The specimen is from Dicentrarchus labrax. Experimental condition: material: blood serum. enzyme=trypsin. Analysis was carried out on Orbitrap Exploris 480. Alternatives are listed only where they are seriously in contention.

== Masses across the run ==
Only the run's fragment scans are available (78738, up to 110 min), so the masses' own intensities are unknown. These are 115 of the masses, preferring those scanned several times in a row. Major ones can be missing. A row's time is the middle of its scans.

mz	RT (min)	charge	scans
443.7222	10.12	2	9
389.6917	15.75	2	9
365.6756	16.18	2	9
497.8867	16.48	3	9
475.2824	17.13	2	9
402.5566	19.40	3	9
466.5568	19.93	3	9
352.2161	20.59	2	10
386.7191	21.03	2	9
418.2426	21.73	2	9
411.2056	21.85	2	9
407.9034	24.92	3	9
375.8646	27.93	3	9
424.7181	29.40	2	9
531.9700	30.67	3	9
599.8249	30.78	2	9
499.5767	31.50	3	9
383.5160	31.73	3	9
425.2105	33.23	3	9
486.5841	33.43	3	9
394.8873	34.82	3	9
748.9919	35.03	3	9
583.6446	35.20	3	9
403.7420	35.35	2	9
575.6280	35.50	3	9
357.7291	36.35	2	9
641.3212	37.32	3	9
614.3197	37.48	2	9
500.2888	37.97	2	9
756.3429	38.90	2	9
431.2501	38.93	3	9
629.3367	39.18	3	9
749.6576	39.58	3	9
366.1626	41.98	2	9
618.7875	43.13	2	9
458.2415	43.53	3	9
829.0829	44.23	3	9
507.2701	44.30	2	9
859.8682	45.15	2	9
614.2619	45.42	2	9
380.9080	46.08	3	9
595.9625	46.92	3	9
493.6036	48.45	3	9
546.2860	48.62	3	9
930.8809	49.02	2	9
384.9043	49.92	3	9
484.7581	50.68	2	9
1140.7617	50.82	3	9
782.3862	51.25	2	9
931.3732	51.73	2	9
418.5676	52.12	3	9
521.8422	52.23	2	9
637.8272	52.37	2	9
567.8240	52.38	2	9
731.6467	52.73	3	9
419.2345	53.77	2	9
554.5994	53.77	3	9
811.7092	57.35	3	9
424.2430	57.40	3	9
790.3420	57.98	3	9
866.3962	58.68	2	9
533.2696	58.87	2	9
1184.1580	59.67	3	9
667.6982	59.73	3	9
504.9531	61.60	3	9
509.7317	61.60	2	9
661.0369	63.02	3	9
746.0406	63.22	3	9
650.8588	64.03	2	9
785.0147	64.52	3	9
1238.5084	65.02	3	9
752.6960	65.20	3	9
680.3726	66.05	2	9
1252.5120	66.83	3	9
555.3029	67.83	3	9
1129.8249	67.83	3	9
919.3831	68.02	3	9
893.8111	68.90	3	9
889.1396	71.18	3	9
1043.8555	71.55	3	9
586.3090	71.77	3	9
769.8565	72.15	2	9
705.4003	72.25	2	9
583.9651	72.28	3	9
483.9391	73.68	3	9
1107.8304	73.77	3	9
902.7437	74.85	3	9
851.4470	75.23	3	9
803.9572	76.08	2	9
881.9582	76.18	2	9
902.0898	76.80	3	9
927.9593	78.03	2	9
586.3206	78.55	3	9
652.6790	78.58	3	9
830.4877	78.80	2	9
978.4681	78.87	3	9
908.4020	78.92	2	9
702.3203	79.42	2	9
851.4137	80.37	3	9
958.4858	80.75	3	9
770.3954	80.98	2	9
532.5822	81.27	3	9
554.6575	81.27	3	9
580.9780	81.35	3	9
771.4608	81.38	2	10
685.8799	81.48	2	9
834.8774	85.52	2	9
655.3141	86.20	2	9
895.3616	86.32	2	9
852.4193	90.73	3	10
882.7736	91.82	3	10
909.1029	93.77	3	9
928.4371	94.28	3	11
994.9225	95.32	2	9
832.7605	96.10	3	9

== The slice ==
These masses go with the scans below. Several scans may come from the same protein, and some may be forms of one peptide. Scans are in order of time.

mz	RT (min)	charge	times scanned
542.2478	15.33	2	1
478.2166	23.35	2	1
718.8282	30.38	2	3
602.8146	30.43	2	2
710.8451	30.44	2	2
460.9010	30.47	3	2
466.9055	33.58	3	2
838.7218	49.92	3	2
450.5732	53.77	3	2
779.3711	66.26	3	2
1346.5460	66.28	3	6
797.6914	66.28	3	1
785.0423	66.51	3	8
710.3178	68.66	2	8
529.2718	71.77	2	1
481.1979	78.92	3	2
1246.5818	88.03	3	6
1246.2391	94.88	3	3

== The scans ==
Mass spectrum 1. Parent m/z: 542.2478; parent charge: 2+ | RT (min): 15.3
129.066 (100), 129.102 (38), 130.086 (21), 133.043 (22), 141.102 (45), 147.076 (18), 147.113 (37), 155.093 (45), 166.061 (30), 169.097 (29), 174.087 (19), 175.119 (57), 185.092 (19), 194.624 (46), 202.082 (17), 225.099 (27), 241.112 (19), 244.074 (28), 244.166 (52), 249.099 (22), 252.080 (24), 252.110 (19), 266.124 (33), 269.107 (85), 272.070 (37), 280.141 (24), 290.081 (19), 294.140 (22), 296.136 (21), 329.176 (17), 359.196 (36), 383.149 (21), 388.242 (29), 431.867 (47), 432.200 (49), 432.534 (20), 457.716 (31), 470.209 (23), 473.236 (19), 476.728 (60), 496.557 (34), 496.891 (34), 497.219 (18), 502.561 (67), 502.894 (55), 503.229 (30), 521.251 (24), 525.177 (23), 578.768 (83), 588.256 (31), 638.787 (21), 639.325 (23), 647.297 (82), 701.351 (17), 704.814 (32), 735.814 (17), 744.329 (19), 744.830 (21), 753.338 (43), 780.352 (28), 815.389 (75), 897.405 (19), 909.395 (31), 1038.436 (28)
Candidate sequences:
- MHNIDNPDK: 99%
Ion assignments: y(1) (147.11), y(3) (359.20), y(4) (473.24), y(6) (701.35), y(7) (815.39), y(8)^2+ (476.73), b(2) (269.11), b(3) (383.15), y(1)-18 (129.10), y(1)-17 (130.09), a(2) (241.11)
Another precursor seems to contribute: HQPSHEEC(+57.02)VQMSR [z=3] - y(1) (175.12), b(2) (266.12), y(4) (521.25), y(6) (780.35), y(7) (909.40), y(8) (1038.44)

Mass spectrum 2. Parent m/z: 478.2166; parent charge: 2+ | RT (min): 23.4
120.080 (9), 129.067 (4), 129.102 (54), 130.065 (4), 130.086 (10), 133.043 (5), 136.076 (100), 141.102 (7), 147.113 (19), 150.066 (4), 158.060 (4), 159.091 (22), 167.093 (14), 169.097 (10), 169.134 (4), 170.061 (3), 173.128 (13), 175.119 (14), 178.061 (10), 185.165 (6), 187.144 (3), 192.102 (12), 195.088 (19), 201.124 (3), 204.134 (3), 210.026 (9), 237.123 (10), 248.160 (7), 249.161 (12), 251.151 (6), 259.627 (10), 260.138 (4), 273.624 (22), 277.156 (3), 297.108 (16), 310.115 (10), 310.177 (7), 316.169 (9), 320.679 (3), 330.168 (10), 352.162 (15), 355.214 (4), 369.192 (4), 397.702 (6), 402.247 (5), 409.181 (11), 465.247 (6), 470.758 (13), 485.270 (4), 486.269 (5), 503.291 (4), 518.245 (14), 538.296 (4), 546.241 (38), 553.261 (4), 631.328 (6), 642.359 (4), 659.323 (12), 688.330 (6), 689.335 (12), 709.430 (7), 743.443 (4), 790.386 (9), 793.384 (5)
Candidate sequences:
- GHDVHLYD: 90%
Ion assignments: y(2) (297.11), b(2) (195.09), b(3) (310.12), b(4) (409.18), b(5) (546.24), b(5)^2+ (273.62), b(6) (659.32), b(6)^2+ (330.17), a(2) (167.09), a(5) (518.25), a(6) (631.33), internal HDV (352.16), internal DVHL (465.25), immonium Y (136.08)

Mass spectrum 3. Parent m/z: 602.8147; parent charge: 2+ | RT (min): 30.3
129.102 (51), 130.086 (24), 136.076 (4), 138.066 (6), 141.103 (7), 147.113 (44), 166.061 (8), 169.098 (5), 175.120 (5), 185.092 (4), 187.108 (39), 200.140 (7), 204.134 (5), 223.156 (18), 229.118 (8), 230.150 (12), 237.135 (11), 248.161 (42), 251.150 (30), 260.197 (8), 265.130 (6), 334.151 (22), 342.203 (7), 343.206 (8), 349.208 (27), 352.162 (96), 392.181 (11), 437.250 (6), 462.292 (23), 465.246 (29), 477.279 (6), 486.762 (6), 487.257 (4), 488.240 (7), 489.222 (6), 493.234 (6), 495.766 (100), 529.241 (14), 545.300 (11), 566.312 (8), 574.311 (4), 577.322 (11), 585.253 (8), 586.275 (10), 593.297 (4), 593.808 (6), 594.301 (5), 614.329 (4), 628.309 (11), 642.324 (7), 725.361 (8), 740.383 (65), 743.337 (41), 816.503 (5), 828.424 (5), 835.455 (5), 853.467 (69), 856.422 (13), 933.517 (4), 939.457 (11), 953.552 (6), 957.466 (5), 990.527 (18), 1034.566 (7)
Candidate sequences:
- DVHLYDITTK: 99%
Ion assignments: y(1) (147.11), y(2) (248.16), y(3) (349.21), y(4) (462.29), y(5) (577.32), y(6) (740.38), y(7) (853.47), y(8) (990.53), y(8)^2+ (495.77), y(9)^2+ (545.30), b(3) (352.16), b(4) (465.25), b(5) (628.31), b(6) (743.34), b(7) (856.42), b(8) (957.47), y(1)-18 (129.10), y(1)-17 (130.09), y(2)-18 (230.15), y(7)-18 (835.46), y(8)-18^2+ (486.76), y(8)-17^2+ (487.26), b(3)-18 (334.15), b(8)-18 (939.46), a(2) (187.11), a(4) (437.25), a(7) (828.42), parent-18^2+ (593.81), parent-17^2+ (594.30), internal HL-28 (223.16), internal DI (229.12), internal VH (237.14), internal HL (251.15), internal LYD (392.18), internal HLYD (529.24), immonium Y (136.08)

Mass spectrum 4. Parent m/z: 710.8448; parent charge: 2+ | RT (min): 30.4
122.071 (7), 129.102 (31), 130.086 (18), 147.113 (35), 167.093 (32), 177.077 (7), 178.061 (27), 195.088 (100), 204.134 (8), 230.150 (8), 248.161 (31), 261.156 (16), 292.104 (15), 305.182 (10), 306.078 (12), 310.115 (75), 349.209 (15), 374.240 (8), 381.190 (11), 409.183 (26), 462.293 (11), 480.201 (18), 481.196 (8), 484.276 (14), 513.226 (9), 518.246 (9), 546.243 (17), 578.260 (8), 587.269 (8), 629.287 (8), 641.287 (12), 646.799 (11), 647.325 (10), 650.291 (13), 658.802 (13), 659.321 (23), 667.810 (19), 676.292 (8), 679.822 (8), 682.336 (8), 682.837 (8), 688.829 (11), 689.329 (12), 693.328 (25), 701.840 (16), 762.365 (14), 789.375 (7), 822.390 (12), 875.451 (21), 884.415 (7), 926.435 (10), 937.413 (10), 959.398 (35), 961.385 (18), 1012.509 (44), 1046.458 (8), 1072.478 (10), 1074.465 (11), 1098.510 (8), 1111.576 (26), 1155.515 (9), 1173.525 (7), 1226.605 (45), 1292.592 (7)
Compared with scan 3, the neutral mass is about 216.06 Da heavier. The peaks in common include that scan's y(1), y(2), y(3) and y(4). Shifted by that mass: scan 3's b(6) to 959.40 (b(8) here), b(7) to 1072.48 (b(9) here), b(8) to 1173.53 (b(10) here).
Candidate sequences:
- GHDVHLYDITTK with a sodium ion in place of a proton (+21.982 Da) (unlocalised): 90%
Ion assignments: y(1) (147.11), y(2) (248.16), y(3) (349.21), y(4) (462.29), y(6) (762.37), y(7) (875.45), y(8) (1012.51), y(9) (1111.58), y(10) (1226.61), y(11)^2+ (682.34), b(2) (195.09), b(3) (310.12), b(4) (409.18), b(5) (546.24), b(6) (659.32), b(7) (822.39), b(8) (959.40), b(8)^2+ (480.20), b(9) (1072.48), b(10) (1173.53), b(10)^2+ (587.27), y(1)-18 (129.10), y(1)-17 (130.09), y(2)-18 (230.15), b(2)-18 (177.08), b(3)-18 (292.10), b(10)-18 (1155.52), b(10)-18^2+ (578.26), a(2) (167.09), a(4) (381.19), a(5) (518.25), parent-18^2+ (701.84), y(11)^2+ M+1 (682.84)

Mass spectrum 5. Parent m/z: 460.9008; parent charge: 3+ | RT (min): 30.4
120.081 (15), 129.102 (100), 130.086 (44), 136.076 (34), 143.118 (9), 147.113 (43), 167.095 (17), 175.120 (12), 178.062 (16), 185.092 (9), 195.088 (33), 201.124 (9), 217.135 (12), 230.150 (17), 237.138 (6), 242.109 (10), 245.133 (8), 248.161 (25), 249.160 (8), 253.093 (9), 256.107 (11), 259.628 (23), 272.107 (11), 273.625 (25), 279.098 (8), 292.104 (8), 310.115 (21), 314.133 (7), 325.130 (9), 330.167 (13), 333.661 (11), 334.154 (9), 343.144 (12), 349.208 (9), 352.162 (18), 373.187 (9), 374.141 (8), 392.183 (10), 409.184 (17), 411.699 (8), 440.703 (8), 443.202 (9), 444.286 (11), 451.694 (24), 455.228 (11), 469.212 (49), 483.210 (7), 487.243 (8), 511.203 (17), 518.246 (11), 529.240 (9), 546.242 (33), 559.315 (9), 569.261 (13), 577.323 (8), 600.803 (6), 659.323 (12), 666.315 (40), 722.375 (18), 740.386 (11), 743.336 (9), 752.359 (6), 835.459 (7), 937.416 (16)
Against scan 4, this peptide measures about 39.99 Da lighter. Recurring here: that scan's b(2), b(3), b(4), b(5), b(6), y(1) and y(2). Shifted by that mass: that scan's y(6) to 722.38, y(7) to 835.46.
Candidate sequences:
- GHDVHLYDIT(-18.01)TK: 60%
- GHDVHLYDITT(-18.01)K: 10%
- other: 30%
Positional isomers that this scan does not fully resolve.
Ion assignments, taking the likeliest candidate: y(1) (147.11), y(2) (248.16), y(4) (444.29), y(5) (559.32), y(6) (722.38), y(7) (835.46), b(2) (195.09), b(3) (310.12), b(4) (409.18), b(5) (546.24), b(5)^2+ (273.63), b(6) (659.32), b(6)^2+ (330.17), b(7)^2+ (411.70), b(8) (937.42), b(8)^2+ (469.21), y(1)-18 (129.10), y(1)-17 (130.09), y(2)-18 (230.15), b(3)-18 (292.10), a(2) (167.10), a(5) (518.25), parent-17^3+ (455.23), internal T(-18.01)T (185.09), internal HD (253.09), internal YD (279.10), internal HDV (352.16), internal LYD (392.18), internal HLYD (529.24), immonium Y (136.08)

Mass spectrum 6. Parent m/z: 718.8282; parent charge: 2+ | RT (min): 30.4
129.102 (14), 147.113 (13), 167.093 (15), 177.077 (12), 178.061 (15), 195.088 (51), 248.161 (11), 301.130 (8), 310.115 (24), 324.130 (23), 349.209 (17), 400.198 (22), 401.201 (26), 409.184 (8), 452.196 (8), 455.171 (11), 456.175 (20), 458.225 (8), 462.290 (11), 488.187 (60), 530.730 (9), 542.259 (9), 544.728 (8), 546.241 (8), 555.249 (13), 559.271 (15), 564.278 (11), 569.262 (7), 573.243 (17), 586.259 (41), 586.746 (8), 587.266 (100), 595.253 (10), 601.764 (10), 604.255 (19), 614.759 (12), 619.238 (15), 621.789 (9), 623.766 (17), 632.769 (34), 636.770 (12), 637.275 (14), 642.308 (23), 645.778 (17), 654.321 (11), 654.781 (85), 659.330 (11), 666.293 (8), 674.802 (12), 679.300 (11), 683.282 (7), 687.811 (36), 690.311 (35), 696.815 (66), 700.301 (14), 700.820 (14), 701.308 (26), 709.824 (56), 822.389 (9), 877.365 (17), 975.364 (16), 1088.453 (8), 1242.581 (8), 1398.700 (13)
Compared with scan 4, the neutral mass is about 15.97 Da heavier. Shared peaks include scan 4's b(4), b(5), b(6), b(7), y(1), y(2), y(3) and y(4). Moved by the same mass, divided by the ion's charge: scan 4's b(8) to 975.36, b(8)^2+ to 488.19, b(9) to 1088.45, b(10)^2+ to 595.25, y(10) to 1242.58.
Candidate sequences:
- GHDVHLYDITTK + a calcium ion in place of two protons (+37.947 Da) (site open): 90%
Ion assignments: y(1) (147.11), y(2) (248.16), y(3) (349.21), y(4) (462.29), y(9)^2+ (564.28), y(10) (1242.58), y(10)^2+ (621.79), y(11)^2+ (690.31), b(2) (195.09), b(3) (310.12), b(4) (409.18), b(5) (546.24), b(6) (659.33), b(7) (822.39), b(8) (975.36), b(8)^2+ (488.19), b(9) (1088.45), b(9)^2+ (544.73), b(10)^2+ (595.25), b(11)^2+ (645.78), y(1)-18 (129.10), b(2)-18 (177.08), b(11)-18^2+ (636.77), a(2) (167.09), parent-18^2+ (709.82), b(11)-18^2+ M+1 (637.28)

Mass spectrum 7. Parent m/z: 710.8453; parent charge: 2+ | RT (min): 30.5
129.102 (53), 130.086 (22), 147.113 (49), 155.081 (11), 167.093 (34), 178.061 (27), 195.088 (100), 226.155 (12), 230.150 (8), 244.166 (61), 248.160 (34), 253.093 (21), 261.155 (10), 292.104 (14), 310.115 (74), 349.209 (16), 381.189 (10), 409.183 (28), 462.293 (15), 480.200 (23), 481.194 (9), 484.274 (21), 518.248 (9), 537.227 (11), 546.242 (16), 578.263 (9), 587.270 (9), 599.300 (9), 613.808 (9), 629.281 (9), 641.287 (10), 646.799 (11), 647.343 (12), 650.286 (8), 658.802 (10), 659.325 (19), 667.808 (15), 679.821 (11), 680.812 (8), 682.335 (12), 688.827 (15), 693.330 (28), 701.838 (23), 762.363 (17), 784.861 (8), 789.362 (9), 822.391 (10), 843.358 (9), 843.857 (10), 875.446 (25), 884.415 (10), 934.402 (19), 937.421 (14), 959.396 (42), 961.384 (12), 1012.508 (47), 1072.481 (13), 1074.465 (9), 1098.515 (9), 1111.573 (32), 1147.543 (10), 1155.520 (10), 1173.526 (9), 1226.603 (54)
The same precursor as scan 4 and at about the same time. The peaks in common include that scan's y(3), y(4), y(6), y(7), y(8), y(9), y(10) and y(11)^2+.
Candidate sequences:
- GHDVHLYDITTK, carrying a sodium ion in place of a proton (+21.982 Da) at an undetermined site: 90%
Ion assignments: y(1) (147.11), y(2) (248.16), y(3) (349.21), y(4) (462.29), y(5) (599.30), y(6) (762.36), y(7) (875.45), y(8) (1012.51), y(9) (1111.57), y(10) (1226.60), y(10)^2+ (613.81), y(11)^2+ (682.34), b(2) (195.09), b(3) (310.12), b(4) (409.18), b(5) (546.24), b(6) (659.33), b(7) (822.39), b(8) (959.40), b(8)^2+ (480.20), b(9) (1072.48), b(10) (1173.53), b(10)^2+ (587.27), y(1)-18 (129.10), y(1)-17 (130.09), y(2)-18 (230.15), b(3)-18 (292.10), b(10)-18 (1155.52), b(10)-18^2+ (578.26), a(2) (167.09), a(4) (381.19), a(5) (518.25), parent-18^2+ (701.84), internal HD (253.09)

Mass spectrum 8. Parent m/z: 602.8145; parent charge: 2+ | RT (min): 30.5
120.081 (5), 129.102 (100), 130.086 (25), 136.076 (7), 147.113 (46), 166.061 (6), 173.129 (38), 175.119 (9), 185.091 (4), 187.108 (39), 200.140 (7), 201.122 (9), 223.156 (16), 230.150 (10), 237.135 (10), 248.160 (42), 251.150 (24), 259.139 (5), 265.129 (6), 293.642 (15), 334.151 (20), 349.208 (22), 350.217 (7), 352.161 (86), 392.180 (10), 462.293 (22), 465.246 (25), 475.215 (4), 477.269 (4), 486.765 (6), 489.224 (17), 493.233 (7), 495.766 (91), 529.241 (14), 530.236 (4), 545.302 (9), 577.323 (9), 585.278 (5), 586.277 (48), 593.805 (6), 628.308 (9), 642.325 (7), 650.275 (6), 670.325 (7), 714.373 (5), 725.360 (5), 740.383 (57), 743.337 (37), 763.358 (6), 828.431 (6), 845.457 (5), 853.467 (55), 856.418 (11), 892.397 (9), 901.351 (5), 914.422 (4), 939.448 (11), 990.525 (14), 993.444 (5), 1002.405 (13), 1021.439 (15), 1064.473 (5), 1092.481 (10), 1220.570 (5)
Same precursor as scan 3 and at about the same time. The peaks in common include scan 3's y(3), y(4), y(5), y(6), y(7), y(8), y(8)^2+ and y(9)^2+.
Candidate sequences:
- DVHLYDITTK: 99%
Ion assignments: y(1) (147.11), y(2) (248.16), y(3) (349.21), y(4) (462.29), y(5) (577.32), y(6) (740.38), y(7) (853.47), y(8) (990.53), y(8)^2+ (495.77), y(9)^2+ (545.30), b(3) (352.16), b(4) (465.25), b(5) (628.31), b(6) (743.34), b(7) (856.42), y(1)-18 (129.10), y(1)-17 (130.09), y(2)-18 (230.15), y(8)-18^2+ (486.77), b(3)-18 (334.15), a(2) (187.11), a(7) (828.43), parent-18^2+ (593.81), internal HL-28 (223.16), internal VH (237.14), internal HL (251.15), internal VHL (350.22), internal LYD (392.18), internal YDIT (493.23), internal HLYD (529.24), immonium Y (136.08)

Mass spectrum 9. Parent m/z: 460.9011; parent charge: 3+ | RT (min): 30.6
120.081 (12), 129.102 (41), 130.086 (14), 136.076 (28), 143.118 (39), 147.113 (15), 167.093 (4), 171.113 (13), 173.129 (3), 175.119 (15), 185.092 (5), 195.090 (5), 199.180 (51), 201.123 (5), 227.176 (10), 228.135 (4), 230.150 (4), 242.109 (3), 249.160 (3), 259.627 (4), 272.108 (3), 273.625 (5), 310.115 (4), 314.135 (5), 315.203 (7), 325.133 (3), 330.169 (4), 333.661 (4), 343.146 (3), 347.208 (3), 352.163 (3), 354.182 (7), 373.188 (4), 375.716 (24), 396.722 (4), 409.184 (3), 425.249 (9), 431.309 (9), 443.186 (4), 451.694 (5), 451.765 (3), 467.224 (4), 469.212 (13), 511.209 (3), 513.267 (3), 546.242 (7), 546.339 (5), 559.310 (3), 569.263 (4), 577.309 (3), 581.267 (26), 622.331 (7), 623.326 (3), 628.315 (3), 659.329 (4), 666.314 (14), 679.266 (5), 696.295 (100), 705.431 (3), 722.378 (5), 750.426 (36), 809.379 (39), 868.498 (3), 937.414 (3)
Compared with scan 4, this peptide measures about 39.99 Da lighter. The peaks in common include that scan's b(2), b(3), b(4), b(5), b(6) and y(1). Moved by the same mass: that scan's y(6) to 722.38.
Candidate sequences:
- GHDVHLYDITT(-18.01)K: 55%
- GHDVHLYDIT(-18.01)TK: 35%
Positional isomers that this scan does not fully resolve.
Ion assignments, taking the likeliest candidate: y(1) (147.11), y(2) (230.15), y(5) (559.31), y(6) (722.38), b(2) (195.09), b(3) (310.12), b(4) (409.18), b(5) (546.24), b(5)^2+ (273.63), b(6) (659.33), b(6)^2+ (330.17), b(8) (937.41), b(8)^2+ (469.21), y(1)-18 (129.10), y(1)-17 (130.09), a(2) (167.09), immonium Y (136.08)

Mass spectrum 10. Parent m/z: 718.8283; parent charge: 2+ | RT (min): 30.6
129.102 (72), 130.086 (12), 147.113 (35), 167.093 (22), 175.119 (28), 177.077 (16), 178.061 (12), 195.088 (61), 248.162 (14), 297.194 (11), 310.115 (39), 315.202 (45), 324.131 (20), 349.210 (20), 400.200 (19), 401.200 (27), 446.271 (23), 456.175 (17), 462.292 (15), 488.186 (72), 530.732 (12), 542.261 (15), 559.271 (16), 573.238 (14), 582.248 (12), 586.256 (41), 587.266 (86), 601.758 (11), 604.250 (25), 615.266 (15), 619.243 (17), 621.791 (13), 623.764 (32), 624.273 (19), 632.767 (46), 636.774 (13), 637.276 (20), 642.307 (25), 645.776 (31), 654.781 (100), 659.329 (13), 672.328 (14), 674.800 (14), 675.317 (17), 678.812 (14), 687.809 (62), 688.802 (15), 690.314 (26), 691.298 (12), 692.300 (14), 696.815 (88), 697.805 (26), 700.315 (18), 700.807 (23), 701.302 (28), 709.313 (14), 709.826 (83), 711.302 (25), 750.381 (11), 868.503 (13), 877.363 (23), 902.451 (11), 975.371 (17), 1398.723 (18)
Same precursor as scan 6 and at about the same time. Recurring here: scan 6's b(8)^2+, b(11)^2+, y(1), y(2), y(3), y(4), y(10)^2+ and y(11)^2+.
Candidate sequences:
- GHDVHLYDITTK + a calcium ion in place of two protons (+37.947 Da) (site open): 90%
Ion assignments: y(1) (147.11), y(2) (248.16), y(3) (349.21), y(4) (462.29), y(5) (615.27), y(10)^2+ (621.79), y(11)^2+ (690.31), b(2) (195.09), b(3) (310.12), b(6) (659.33), b(8) (975.37), b(8)^2+ (488.19), b(11)^2+ (645.78), y(1)-18 (129.10), y(1)-17 (130.09), b(2)-18 (177.08), b(10)-18^2+ (586.26), b(11)-18^2+ (636.77), a(2) (167.09), parent-18^2+ (709.83), b(11)-18^2+ M+1 (637.28)

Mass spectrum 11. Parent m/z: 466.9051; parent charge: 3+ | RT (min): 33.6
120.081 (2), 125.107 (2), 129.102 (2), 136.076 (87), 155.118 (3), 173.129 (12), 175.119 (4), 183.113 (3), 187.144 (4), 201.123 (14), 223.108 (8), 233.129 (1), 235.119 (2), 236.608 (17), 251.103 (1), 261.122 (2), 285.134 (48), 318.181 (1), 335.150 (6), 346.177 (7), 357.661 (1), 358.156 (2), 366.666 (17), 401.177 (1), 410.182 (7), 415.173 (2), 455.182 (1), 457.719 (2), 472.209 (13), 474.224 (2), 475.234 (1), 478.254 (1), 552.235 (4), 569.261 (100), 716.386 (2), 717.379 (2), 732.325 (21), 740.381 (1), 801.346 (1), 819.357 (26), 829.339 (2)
Candidate sequences:
- GHDVHLYDITTK: 60%
- other: 40%
Ion assignments: y(6) (740.38), y(1)-18 (129.10), immonium Y (136.08)

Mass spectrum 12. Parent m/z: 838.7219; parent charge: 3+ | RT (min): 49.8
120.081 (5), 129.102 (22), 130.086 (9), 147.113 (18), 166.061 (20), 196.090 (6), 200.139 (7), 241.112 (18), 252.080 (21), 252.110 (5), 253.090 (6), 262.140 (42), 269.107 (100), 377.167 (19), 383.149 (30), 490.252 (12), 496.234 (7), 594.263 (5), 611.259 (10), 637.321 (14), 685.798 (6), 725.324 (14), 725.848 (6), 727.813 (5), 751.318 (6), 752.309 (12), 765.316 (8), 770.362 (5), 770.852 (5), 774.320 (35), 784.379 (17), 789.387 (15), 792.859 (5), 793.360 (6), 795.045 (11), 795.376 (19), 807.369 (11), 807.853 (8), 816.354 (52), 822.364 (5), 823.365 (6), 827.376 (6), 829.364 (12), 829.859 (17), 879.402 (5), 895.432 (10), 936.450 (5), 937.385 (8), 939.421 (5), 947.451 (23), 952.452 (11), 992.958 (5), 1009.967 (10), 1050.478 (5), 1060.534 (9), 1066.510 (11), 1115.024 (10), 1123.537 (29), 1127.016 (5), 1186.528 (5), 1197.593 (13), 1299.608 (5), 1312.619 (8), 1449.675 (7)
Against scan 1, the neutral mass is about 1430.66 Da heavier. Recurring here: scan 1's b(2), b(3) and y(1).
Candidate sequences:
- MHNIDNPDKHDHIYFFLDDK: 99%
Ion assignments: y(1) (147.11), y(2) (262.14), y(3) (377.17), y(4) (490.25), y(5) (637.32), y(7) (947.45), y(8) (1060.53), y(9) (1197.59), y(10) (1312.62), y(11) (1449.68), y(12)^2+ (789.39), y(14)^2+ (895.43), y(15)^2+ (952.45), y(16)^2+ (1009.97), y(17)^2+ (1066.51), y(18)^2+ (1123.54), y(19)^3+ (795.05), b(2) (269.11), b(3) (383.15), b(4) (496.23), b(5) (611.26), b(7) (822.36), b(8) (937.39), b(12)^2+ (727.81), b(15)^2+ (939.42), b(18)^2+ (1127.02), y(1)-18 (129.10), y(1)-17 (130.09), y(18)-17^2+ (1115.02), a(2) (241.11), internal HN (252.11), immonium F (120.08), y(19)^3+ M+1 (795.38)

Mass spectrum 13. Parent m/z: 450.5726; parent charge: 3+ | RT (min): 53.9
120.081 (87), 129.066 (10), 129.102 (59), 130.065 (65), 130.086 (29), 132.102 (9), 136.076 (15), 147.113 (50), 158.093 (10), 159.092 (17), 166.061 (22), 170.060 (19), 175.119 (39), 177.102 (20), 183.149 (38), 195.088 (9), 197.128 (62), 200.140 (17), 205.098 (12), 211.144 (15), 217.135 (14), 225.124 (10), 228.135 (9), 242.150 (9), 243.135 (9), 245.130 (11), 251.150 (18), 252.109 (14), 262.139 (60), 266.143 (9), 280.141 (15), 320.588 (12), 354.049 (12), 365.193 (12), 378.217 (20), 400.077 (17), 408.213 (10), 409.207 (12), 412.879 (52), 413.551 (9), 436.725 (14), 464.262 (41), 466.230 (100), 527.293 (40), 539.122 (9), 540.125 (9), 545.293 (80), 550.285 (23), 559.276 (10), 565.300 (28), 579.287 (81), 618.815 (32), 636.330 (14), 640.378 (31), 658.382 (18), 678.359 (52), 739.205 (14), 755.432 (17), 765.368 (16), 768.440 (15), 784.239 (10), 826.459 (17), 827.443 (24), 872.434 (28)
Candidate sequences:
- IHNIGHVDAAFR: 99%
Ion assignments: y(1) (175.12), y(4) (464.26), y(5) (579.29), y(6) (678.36), y(7)^2+ (408.21), y(8) (872.43), y(8)^2+ (436.73), y(10)^2+ (550.29), y(11)^2+ (618.82), y(11)^3+ (412.88), b(2) (251.15), b(3) (365.19), y(1)-17 (158.09), immonium F (120.08)

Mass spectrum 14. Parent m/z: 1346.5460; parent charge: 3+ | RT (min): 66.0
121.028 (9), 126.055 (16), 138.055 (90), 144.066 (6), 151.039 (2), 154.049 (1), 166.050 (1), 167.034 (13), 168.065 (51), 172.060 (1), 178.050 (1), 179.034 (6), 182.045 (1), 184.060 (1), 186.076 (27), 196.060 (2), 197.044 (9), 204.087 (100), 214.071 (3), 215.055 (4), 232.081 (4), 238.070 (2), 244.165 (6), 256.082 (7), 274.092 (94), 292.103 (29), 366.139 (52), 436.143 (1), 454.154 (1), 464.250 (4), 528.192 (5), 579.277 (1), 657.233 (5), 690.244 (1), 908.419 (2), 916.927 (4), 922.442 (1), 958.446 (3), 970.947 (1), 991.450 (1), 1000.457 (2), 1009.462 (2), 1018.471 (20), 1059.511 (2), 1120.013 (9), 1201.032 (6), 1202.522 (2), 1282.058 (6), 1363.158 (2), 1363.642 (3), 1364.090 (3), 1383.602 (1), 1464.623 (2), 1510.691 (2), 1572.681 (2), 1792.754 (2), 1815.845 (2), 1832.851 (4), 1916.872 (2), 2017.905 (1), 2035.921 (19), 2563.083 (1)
Candidate sequences:
- VFSYYN(+2204.77)HTLEDGYPK: 90%
Ion assignments: y(2) (244.17), y(4) (464.25), y(5) (579.28), y(9) (1059.51), oxonium HexNAc fragment (138.06), oxonium HexNAc fragment (144.07), oxonium HexNAc-2H2O (168.07), oxonium HexNAc-H2O (186.08), oxonium HexNAc (204.09), oxonium NeuAc-H2O (274.09), oxonium NeuAc (292.10), oxonium HexHexNAc (366.14), oxonium Hex2HexNAc (528.19), oxonium HexHexNAcNeuAc (657.23), Y0^2+ (916.93), Y1^2+ (1018.47), Y2^2+ (1120.01), Y3^2+ (1201.03), Y4^2+ (1282.06), Y0 (1832.85), Y1 (2035.92)

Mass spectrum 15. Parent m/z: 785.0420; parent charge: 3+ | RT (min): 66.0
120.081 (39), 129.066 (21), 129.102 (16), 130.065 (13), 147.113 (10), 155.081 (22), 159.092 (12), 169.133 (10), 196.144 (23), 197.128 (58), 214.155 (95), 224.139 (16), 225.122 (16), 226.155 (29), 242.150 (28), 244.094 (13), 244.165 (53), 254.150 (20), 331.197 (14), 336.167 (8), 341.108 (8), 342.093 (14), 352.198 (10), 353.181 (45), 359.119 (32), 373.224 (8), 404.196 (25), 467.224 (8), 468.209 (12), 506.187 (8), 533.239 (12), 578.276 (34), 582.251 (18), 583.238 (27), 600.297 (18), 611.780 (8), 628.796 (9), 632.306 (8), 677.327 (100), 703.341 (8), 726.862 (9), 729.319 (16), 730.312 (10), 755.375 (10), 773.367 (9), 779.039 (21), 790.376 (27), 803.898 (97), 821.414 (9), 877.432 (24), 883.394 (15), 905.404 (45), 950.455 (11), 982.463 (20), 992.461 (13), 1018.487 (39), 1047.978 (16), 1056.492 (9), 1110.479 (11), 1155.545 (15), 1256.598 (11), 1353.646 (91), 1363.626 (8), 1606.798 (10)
Candidate sequences:
- QIQDDFPGVPTHLDSAVEC(+57.02)PK: 99%
Ion assignments: y(1) (147.11), y(2) (244.17), y(3) (404.20), y(4) (533.24), y(5) (632.31), y(6) (703.34), y(7) (790.38), y(8) (905.40), y(9) (1018.49), y(10) (1155.55), y(10)^2+ (578.28), y(11) (1256.60), y(11)^2+ (628.80), y(12) (1353.65), y(12)^2+ (677.33), y(13)^2+ (726.86), y(14)^2+ (755.38), y(15) (1606.80), y(15)^2+ (803.90), y(16)^2+ (877.43), y(18)^2+ (992.46), y(19)^2+ (1056.49), b(2) (242.15), y(1)-18 (129.10), y(2)-18 (226.16), y(19)-17^2+ (1047.98), b(2)-18 (224.14), b(2)-17 (225.12), b(3)-18 (352.20), b(3)-17 (353.18), b(4)-18 (467.22), b(4)-17 (468.21), b(5)-18 (582.25), b(5)-17 (583.24), b(6)-18 (729.32), b(8)-18 (883.39), b(9)-18 (982.46), b(14)-18^2+ (773.37), a(2) (214.16), parent-18^3+ (779.04), internal PG (155.08), internal VP-28 (169.13), internal VP (197.13), internal QD (244.09), internal PGV (254.15), internal PTH (336.17), internal QDD (359.12), internal QDDF (506.19), immonium F (120.08)

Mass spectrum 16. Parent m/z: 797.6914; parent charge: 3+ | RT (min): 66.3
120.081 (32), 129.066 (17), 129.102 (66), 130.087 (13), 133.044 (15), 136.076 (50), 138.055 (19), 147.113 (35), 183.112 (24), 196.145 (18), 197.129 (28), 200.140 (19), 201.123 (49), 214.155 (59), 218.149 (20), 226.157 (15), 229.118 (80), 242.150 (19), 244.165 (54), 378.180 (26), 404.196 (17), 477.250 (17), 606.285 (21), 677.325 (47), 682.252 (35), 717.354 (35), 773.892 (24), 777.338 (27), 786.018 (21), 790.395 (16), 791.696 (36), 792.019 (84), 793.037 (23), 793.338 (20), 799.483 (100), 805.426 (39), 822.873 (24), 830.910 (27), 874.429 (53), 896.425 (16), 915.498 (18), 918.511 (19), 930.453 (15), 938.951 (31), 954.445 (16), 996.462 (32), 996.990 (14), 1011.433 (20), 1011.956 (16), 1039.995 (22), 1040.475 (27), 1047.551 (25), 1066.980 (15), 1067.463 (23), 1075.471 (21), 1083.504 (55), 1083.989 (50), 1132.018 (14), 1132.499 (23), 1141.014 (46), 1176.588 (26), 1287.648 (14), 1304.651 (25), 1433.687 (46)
Candidate sequences:
- QIQDDFPGVPTHLDSAVEC(+57.02)PK, carrying a calcium ion in place of two protons (+37.947 Da) at an undetermined site: 40%
- other: 60%
Ion assignments: y(1) (147.11), y(2) (244.17), y(3) (404.20), y(12)^2+ (677.33), y(18)^2+ (1011.43), y(19)^2+ (1075.47), y(20)^2+ (1132.02), b(2) (242.15), y(1)-18 (129.10), y(1)-17 (130.09), y(2)-18 (226.16), a(2) (214.16), parent-18^3+ (791.70), parent-17^3+ (792.02), immonium F (120.08), immonium C(cam) (133.04)

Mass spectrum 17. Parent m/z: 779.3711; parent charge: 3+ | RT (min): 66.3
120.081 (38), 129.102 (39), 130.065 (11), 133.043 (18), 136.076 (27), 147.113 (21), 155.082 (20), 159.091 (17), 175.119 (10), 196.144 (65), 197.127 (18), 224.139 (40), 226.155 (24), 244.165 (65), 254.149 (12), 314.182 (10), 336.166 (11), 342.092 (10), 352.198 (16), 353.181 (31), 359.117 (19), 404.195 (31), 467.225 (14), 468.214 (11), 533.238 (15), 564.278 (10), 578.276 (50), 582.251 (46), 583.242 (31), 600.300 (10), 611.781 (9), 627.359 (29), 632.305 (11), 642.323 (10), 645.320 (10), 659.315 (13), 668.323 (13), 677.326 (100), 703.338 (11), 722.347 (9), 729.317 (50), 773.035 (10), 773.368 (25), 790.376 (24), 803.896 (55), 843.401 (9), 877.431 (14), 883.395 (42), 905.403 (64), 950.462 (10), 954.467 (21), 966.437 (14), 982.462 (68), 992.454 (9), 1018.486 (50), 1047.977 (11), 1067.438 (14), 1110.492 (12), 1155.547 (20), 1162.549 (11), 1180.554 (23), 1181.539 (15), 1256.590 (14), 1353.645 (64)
Relative to scan 15, the neutral mass is about 17.01 Da lighter. The peaks in common include scan 15's y(10), y(10)^2+, y(11), y(12), y(12)^2+, y(15)^2+, y(16)^2+ and y(18)^2+.
Candidate sequences:
- (-17.03)-QIQDDFPGVPTHLDSAVEC(+57.02)PK: 90%
Ion assignments: y(1) (147.11), y(2) (244.17), y(3) (404.20), y(4) (533.24), y(5) (632.31), y(6) (703.34), y(7) (790.38), y(8) (905.40), y(9) (1018.49), y(10) (1155.55), y(10)^2+ (578.28), y(11) (1256.59), y(12) (1353.65), y(12)^2+ (677.33), y(15)^2+ (803.90), y(16)^2+ (877.43), y(18)^2+ (992.45), b(3) (353.18), b(11) (1181.54), y(1)-18 (129.10), y(2)-18 (226.16), y(12)-18^2+ (668.32), y(19)-17^2+ (1047.98), a(2) (197.13), parent-18^3+ (773.37), internal PG (155.08), internal PGV (254.15), internal PTH (336.17), internal THL (352.20), internal QDD (359.12), internal THLD (467.23), internal PTHLD (564.28), immonium F (120.08), immonium C(cam) (133.04)

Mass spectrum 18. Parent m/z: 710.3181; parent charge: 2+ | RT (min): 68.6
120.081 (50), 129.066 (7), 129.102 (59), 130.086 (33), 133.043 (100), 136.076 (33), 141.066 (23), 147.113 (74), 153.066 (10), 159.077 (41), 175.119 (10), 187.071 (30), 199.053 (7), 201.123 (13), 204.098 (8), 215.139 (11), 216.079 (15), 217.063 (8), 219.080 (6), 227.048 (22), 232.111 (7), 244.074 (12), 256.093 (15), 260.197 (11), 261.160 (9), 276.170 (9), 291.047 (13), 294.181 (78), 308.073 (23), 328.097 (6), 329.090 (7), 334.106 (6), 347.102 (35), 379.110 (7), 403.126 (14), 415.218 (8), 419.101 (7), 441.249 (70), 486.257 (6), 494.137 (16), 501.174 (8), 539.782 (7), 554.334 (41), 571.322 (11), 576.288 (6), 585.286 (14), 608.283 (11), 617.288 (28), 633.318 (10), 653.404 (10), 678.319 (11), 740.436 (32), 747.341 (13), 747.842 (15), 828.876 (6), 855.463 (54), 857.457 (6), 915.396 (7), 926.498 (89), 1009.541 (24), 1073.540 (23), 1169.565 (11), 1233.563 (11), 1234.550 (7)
Candidate sequences:
- GEC(+57.02)M(+15.99)ADSVLFFK: 99%
Ion assignments: y(1) (147.11), y(2) (294.18), y(3) (441.25), y(4) (554.33), y(5) (653.40), y(6) (740.44), y(7) (855.46), y(8) (926.50), y(9) (1073.54), y(10) (1233.56), y(10)^2+ (617.29), b(2) (187.07), b(3) (347.10), b(4) (494.14), y(1)-18 (129.10), y(1)-17 (130.09), y(2)-18 (276.17), y(9)-64 (1009.54), y(10)-64 (1169.57), y(10)-64^2+ (585.29), y(10)-18^2+ (608.28), b(3)-18 (329.09), b(5)-64 (501.17), a(2) (159.08), parent-64^2+ (678.32), internal M(+15.99)A (219.08), internal LF (261.16), internal C(+57.02)M(+15.99) (308.07), internal M(+15.99)AD (334.11), internal C(+57.02)M(+15.99)A (379.11), internal DSVL (415.22), immonium F (120.08), immonium C(cam) (133.04)

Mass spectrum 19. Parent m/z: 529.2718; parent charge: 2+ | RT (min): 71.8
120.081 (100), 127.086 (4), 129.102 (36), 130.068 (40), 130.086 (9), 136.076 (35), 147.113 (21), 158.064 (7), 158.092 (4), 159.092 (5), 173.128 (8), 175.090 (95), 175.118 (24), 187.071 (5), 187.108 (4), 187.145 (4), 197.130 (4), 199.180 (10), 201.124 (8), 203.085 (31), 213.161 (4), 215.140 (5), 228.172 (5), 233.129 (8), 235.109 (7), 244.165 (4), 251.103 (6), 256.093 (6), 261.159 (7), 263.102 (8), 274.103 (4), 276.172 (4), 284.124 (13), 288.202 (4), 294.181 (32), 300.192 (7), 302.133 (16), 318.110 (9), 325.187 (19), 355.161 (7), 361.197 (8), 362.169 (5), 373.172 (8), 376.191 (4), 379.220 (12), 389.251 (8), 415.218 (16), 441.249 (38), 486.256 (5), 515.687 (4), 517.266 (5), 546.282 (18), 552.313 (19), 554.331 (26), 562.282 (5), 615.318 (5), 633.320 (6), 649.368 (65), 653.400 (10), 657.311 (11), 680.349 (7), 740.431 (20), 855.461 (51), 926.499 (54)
Against scan 18, this peptide measures about 362.09 Da lighter. Recurring here: that scan's y(1), y(2), y(3), y(4), y(5), y(6), y(7) and y(8).
Candidate sequences:
- MADSVLFFK: 99%
Ion assignments: y(1) (147.11), y(2) (294.18), y(3) (441.25), y(4) (554.33), y(5) (653.40), y(6) (740.43), y(7) (855.46), y(8) (926.50), b(2) (203.09), b(3) (318.11), y(1)-18 (129.10), y(1)-17 (130.09), y(2)-18 (276.17), a(2) (175.09), internal AD (187.07), internal SV (187.11), internal VL (213.16), internal ADS-18 (256.09), internal LF (261.16), internal ADS (274.10), internal DSV-18 (284.12), internal SVL (300.19), internal DSV (302.13), internal ADSV (373.17), internal DSVL (415.22), immonium F (120.08)

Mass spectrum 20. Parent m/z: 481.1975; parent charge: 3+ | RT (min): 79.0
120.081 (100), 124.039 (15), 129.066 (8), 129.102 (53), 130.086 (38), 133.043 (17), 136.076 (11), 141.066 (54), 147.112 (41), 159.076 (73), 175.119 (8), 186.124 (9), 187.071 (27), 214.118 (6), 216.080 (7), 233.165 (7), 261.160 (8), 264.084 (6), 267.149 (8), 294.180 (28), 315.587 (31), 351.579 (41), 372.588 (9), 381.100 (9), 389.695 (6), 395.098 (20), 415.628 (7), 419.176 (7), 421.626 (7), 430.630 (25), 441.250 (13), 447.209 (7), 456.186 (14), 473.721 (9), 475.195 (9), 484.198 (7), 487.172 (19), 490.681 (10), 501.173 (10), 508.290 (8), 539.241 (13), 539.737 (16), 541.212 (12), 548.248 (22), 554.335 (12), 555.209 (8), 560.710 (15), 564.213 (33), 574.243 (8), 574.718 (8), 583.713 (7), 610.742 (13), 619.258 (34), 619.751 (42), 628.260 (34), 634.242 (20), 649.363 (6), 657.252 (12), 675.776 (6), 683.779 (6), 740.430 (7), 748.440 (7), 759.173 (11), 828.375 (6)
Compared with scan 18, this peptide measures about 21.95 Da heavier. Shared peaks include that scan's b(2), y(1), y(2), y(3), y(4) and y(6). Moved by the same mass, divided by the ion's charge: scan 18's y(10)^2+ to 628.26.
Candidate sequences:
- GEC(+57.02)MADSVLFFK and a calcium ion in place of two protons (+37.947 Da), position not fixed by the fragments: 90%
Ion assignments: y(1) (147.11), y(2) (294.18), y(3) (441.25), y(4) (554.34), y(6) (740.43), y(7)^2+ (447.21), y(9)^2+ (548.25), y(10)^2+ (628.26), y(10)^3+ (419.18), b(2) (187.07), y(1)-18 (129.10), y(1)-17 (130.09), y(8)-18^2+ (473.72), y(9)-18^2+ (539.24), y(9)-17^2+ (539.74), y(10)-18^2+ (619.26), y(10)-17^2+ (619.75), y(11)-18^2+ (683.78), a(2) (159.08), parent-18^3+ (475.20), internal LF-28 (233.17), internal LF (261.16), immonium F (120.08), immonium C(cam) (133.04)

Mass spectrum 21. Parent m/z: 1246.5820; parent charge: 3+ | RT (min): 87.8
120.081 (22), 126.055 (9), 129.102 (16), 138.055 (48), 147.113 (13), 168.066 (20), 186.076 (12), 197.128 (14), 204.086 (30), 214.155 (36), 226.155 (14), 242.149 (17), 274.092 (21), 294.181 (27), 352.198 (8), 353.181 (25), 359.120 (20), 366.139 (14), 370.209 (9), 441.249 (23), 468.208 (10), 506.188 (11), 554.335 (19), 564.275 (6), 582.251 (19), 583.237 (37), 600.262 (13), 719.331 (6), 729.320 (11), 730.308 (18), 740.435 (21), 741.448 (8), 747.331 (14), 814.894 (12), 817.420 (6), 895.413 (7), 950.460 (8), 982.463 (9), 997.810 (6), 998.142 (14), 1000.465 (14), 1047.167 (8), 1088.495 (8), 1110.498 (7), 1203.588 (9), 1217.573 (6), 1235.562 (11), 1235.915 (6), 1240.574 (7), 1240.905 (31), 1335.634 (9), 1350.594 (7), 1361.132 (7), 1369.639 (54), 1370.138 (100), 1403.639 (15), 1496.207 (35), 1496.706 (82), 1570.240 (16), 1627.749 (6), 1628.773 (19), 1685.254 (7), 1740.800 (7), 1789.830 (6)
Against scan 15, this peptide measures about 1384.62 Da heavier. Shared peaks include that scan's b(2) and y(1). Shifted by that mass, divided by the ion's charge: scan 15's y(2) to 1628.77 (y(14) here), y(12)^2+ to 1369.64 (y(24)^2+ here), y(15)^2+ to 1496.21 (y(27)^2+ here).
Candidate sequences:
- QIQDDFPGVPTHLDSAVEC(+57.02)PKGEC(+57.02)MADSVLFFK: 90%
Ion assignments: y(1) (147.11), y(2) (294.18), y(3) (441.25), y(4) (554.34), y(6) (740.44), y(10) (1217.57), y(12) (1403.64), y(14) (1628.77), y(14)^2+ (814.89), y(24)^2+ (1369.64), y(27)^2+ (1496.21), b(2) (242.15), b(3) (370.21), b(5) (600.26), b(6) (747.33), b(9) (1000.47), b(12) (1335.63), y(1)-18 (129.10), y(24)-17^2+ (1361.13), b(3)-18 (352.20), b(3)-17 (353.18), b(4)-17 (468.21), b(5)-18 (582.25), b(5)-17 (583.24), b(6)-18 (729.32), b(6)-17 (730.31), b(9)-18 (982.46), a(2) (214.16), parent-18^3+ (1240.57), parent-17^3+ (1240.91), internal VP (197.13), internal PK (226.16), internal QDD (359.12), internal QDDF (506.19), internal PTHLD (564.28), immonium F (120.08), y(24)^2+ M+1 (1370.14), y(27)^2+ M+1 (1496.71)

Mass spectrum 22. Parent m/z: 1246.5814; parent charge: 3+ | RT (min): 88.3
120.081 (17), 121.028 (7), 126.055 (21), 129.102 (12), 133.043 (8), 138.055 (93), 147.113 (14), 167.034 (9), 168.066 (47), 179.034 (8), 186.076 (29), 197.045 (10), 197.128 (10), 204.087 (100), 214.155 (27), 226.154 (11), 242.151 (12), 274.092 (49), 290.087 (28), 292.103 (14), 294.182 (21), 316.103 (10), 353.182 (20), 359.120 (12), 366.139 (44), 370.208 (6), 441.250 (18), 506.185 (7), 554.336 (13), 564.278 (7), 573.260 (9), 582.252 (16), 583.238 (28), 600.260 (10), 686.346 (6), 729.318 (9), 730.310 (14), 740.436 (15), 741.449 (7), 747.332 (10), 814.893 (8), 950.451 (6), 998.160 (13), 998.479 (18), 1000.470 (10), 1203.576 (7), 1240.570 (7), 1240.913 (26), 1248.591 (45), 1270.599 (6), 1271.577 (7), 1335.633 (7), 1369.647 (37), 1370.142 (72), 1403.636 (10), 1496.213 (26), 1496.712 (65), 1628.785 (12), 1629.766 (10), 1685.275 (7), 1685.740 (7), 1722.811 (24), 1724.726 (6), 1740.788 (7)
The same precursor as scan 21. The peaks in common include that scan's y(3), y(4), y(6), y(12), y(14), y(14)^2+, y(24)^2+ and y(27)^2+.
Candidate sequences:
- QIQDDFPGVPTHLDSAVEC(+57.02)PKGEC(+57.02)MADSVLFFK: 90%
Ion assignments: y(1) (147.11), y(2) (294.18), y(3) (441.25), y(4) (554.34), y(6) (740.44), y(12) (1403.64), y(14) (1628.79), y(14)^2+ (814.89), y(22)^2+ (1270.60), y(24)^2+ (1369.65), y(27)^2+ (1496.21), b(2) (242.15), b(3) (370.21), b(5) (600.26), b(6) (747.33), b(9) (1000.47), b(12) (1335.63), y(1)-18 (129.10), b(3)-17 (353.18), b(5)-18 (582.25), b(5)-17 (583.24), b(6)-18 (729.32), b(6)-17 (730.31), a(2) (214.16), parent-18^3+ (1240.57), parent-17^3+ (1240.91), internal QDD (359.12), internal PTHLD (564.28), immonium F (120.08), immonium C(cam) (133.04), y(24)^2+ M+1 (1370.14), y(27)^2+ M+1 (1496.71)

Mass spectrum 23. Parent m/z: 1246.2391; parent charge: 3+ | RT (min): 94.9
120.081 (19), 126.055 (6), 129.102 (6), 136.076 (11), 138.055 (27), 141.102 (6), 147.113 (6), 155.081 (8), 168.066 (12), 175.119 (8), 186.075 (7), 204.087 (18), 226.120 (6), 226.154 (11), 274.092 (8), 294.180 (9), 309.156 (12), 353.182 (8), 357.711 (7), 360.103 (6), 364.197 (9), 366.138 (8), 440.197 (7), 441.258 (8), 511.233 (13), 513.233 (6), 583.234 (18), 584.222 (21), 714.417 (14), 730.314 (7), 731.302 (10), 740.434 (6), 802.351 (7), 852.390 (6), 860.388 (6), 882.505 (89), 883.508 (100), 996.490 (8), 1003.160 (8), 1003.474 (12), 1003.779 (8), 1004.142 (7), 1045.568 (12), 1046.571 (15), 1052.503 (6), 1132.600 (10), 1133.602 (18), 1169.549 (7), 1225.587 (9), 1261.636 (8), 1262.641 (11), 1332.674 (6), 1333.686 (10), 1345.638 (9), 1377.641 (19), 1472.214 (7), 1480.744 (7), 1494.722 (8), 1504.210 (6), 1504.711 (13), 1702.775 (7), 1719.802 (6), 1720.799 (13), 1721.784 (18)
Against scan 22, the neutral mass is about 1.03 Da lighter. The peaks in common include scan 22's y(1), y(2), y(3) and y(6).
Candidate sequences:
- (-17.03)-QIQDDFPGVPTHLDSAVEC(+57.02)PKGEC(+57.02)M(+15.99)ADSVLFFK: 90%
Ion assignments: y(1) (147.11), y(2) (294.18), y(3) (441.26), y(6) (740.43), y(24)^2+ (1377.64), y(27)^2+ (1504.21), b(3) (353.18), b(5) (583.23), b(6) (730.31), y(1)-18 (129.10), y(24)-64^2+ (1345.64), y(27)-64^2+ (1472.21), immonium F (120.08), y(27)^2+ M+1 (1504.71)

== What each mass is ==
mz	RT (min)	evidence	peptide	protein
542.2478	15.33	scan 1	MHNIDNPDK	hpxb
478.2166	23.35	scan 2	GHDVHLYD	hpxb
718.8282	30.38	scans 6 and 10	GHDVHLYDITTK with a calcium ion in place of two protons (+37.947 Da) (unlocalised)	hpxb
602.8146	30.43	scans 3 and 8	DVHLYDITTK	hpxb
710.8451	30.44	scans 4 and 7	GHDVHLYDITTK plus a sodium ion in place of a proton (+21.982 Da), site not determined	hpxb
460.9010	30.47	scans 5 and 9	GHDVHLYDIT(-18.01)TK (uncertain)	hpxb, if the peptide is right
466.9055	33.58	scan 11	GHDVHLYDITTK (uncertain)	hpxb, if the peptide is right
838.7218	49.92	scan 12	MHNIDNPDKHDHIYFFLDDK	hpxb
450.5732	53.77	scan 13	IHNIGHVDAAFR	hpxb
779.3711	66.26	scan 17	(-17.03)-QIQDDFPGVPTHLDSAVEC(+57.02)PK	hpxb
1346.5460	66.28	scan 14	VFSYYN(+2204.77)HTLEDGYPK	hpxb
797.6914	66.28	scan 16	QIQDDFPGVPTHLDSAVEC(+57.02)PK + a calcium ion in place of two protons (+37.947 Da) (site open) (only a guess)	hpxb, if the peptide is right
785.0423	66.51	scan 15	QIQDDFPGVPTHLDSAVEC(+57.02)PK	hpxb
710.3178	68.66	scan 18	GEC(+57.02)M(+15.99)ADSVLFFK	hpxb
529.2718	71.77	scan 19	MADSVLFFK	hpxb
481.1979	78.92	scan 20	GEC(+57.02)MADSVLFFK plus a calcium ion in place of two protons (+37.947 Da), site not determined	hpxb
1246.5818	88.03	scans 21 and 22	QIQDDFPGVPTHLDSAVEC(+57.02)PKGEC(+57.02)MADSVLFFK	hpxb
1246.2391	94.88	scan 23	(-17.03)-QIQDDFPGVPTHLDSAVEC(+57.02)PKGEC(+57.02)M(+15.99)ADSVLFFK	hpxb

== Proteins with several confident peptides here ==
- Scans 1, 2, 3, 4, 6, 7, 8, 9, 10, 12, 13, 14, 15, 17, 18, 19, 20, 21, 22 and 23: 11 peptides of Hemopexin (hpxb, A0A8C4HWD1). These scans cover residues 100-191 of its 449 residues. Scans 5, 11 and 16 may belong here too.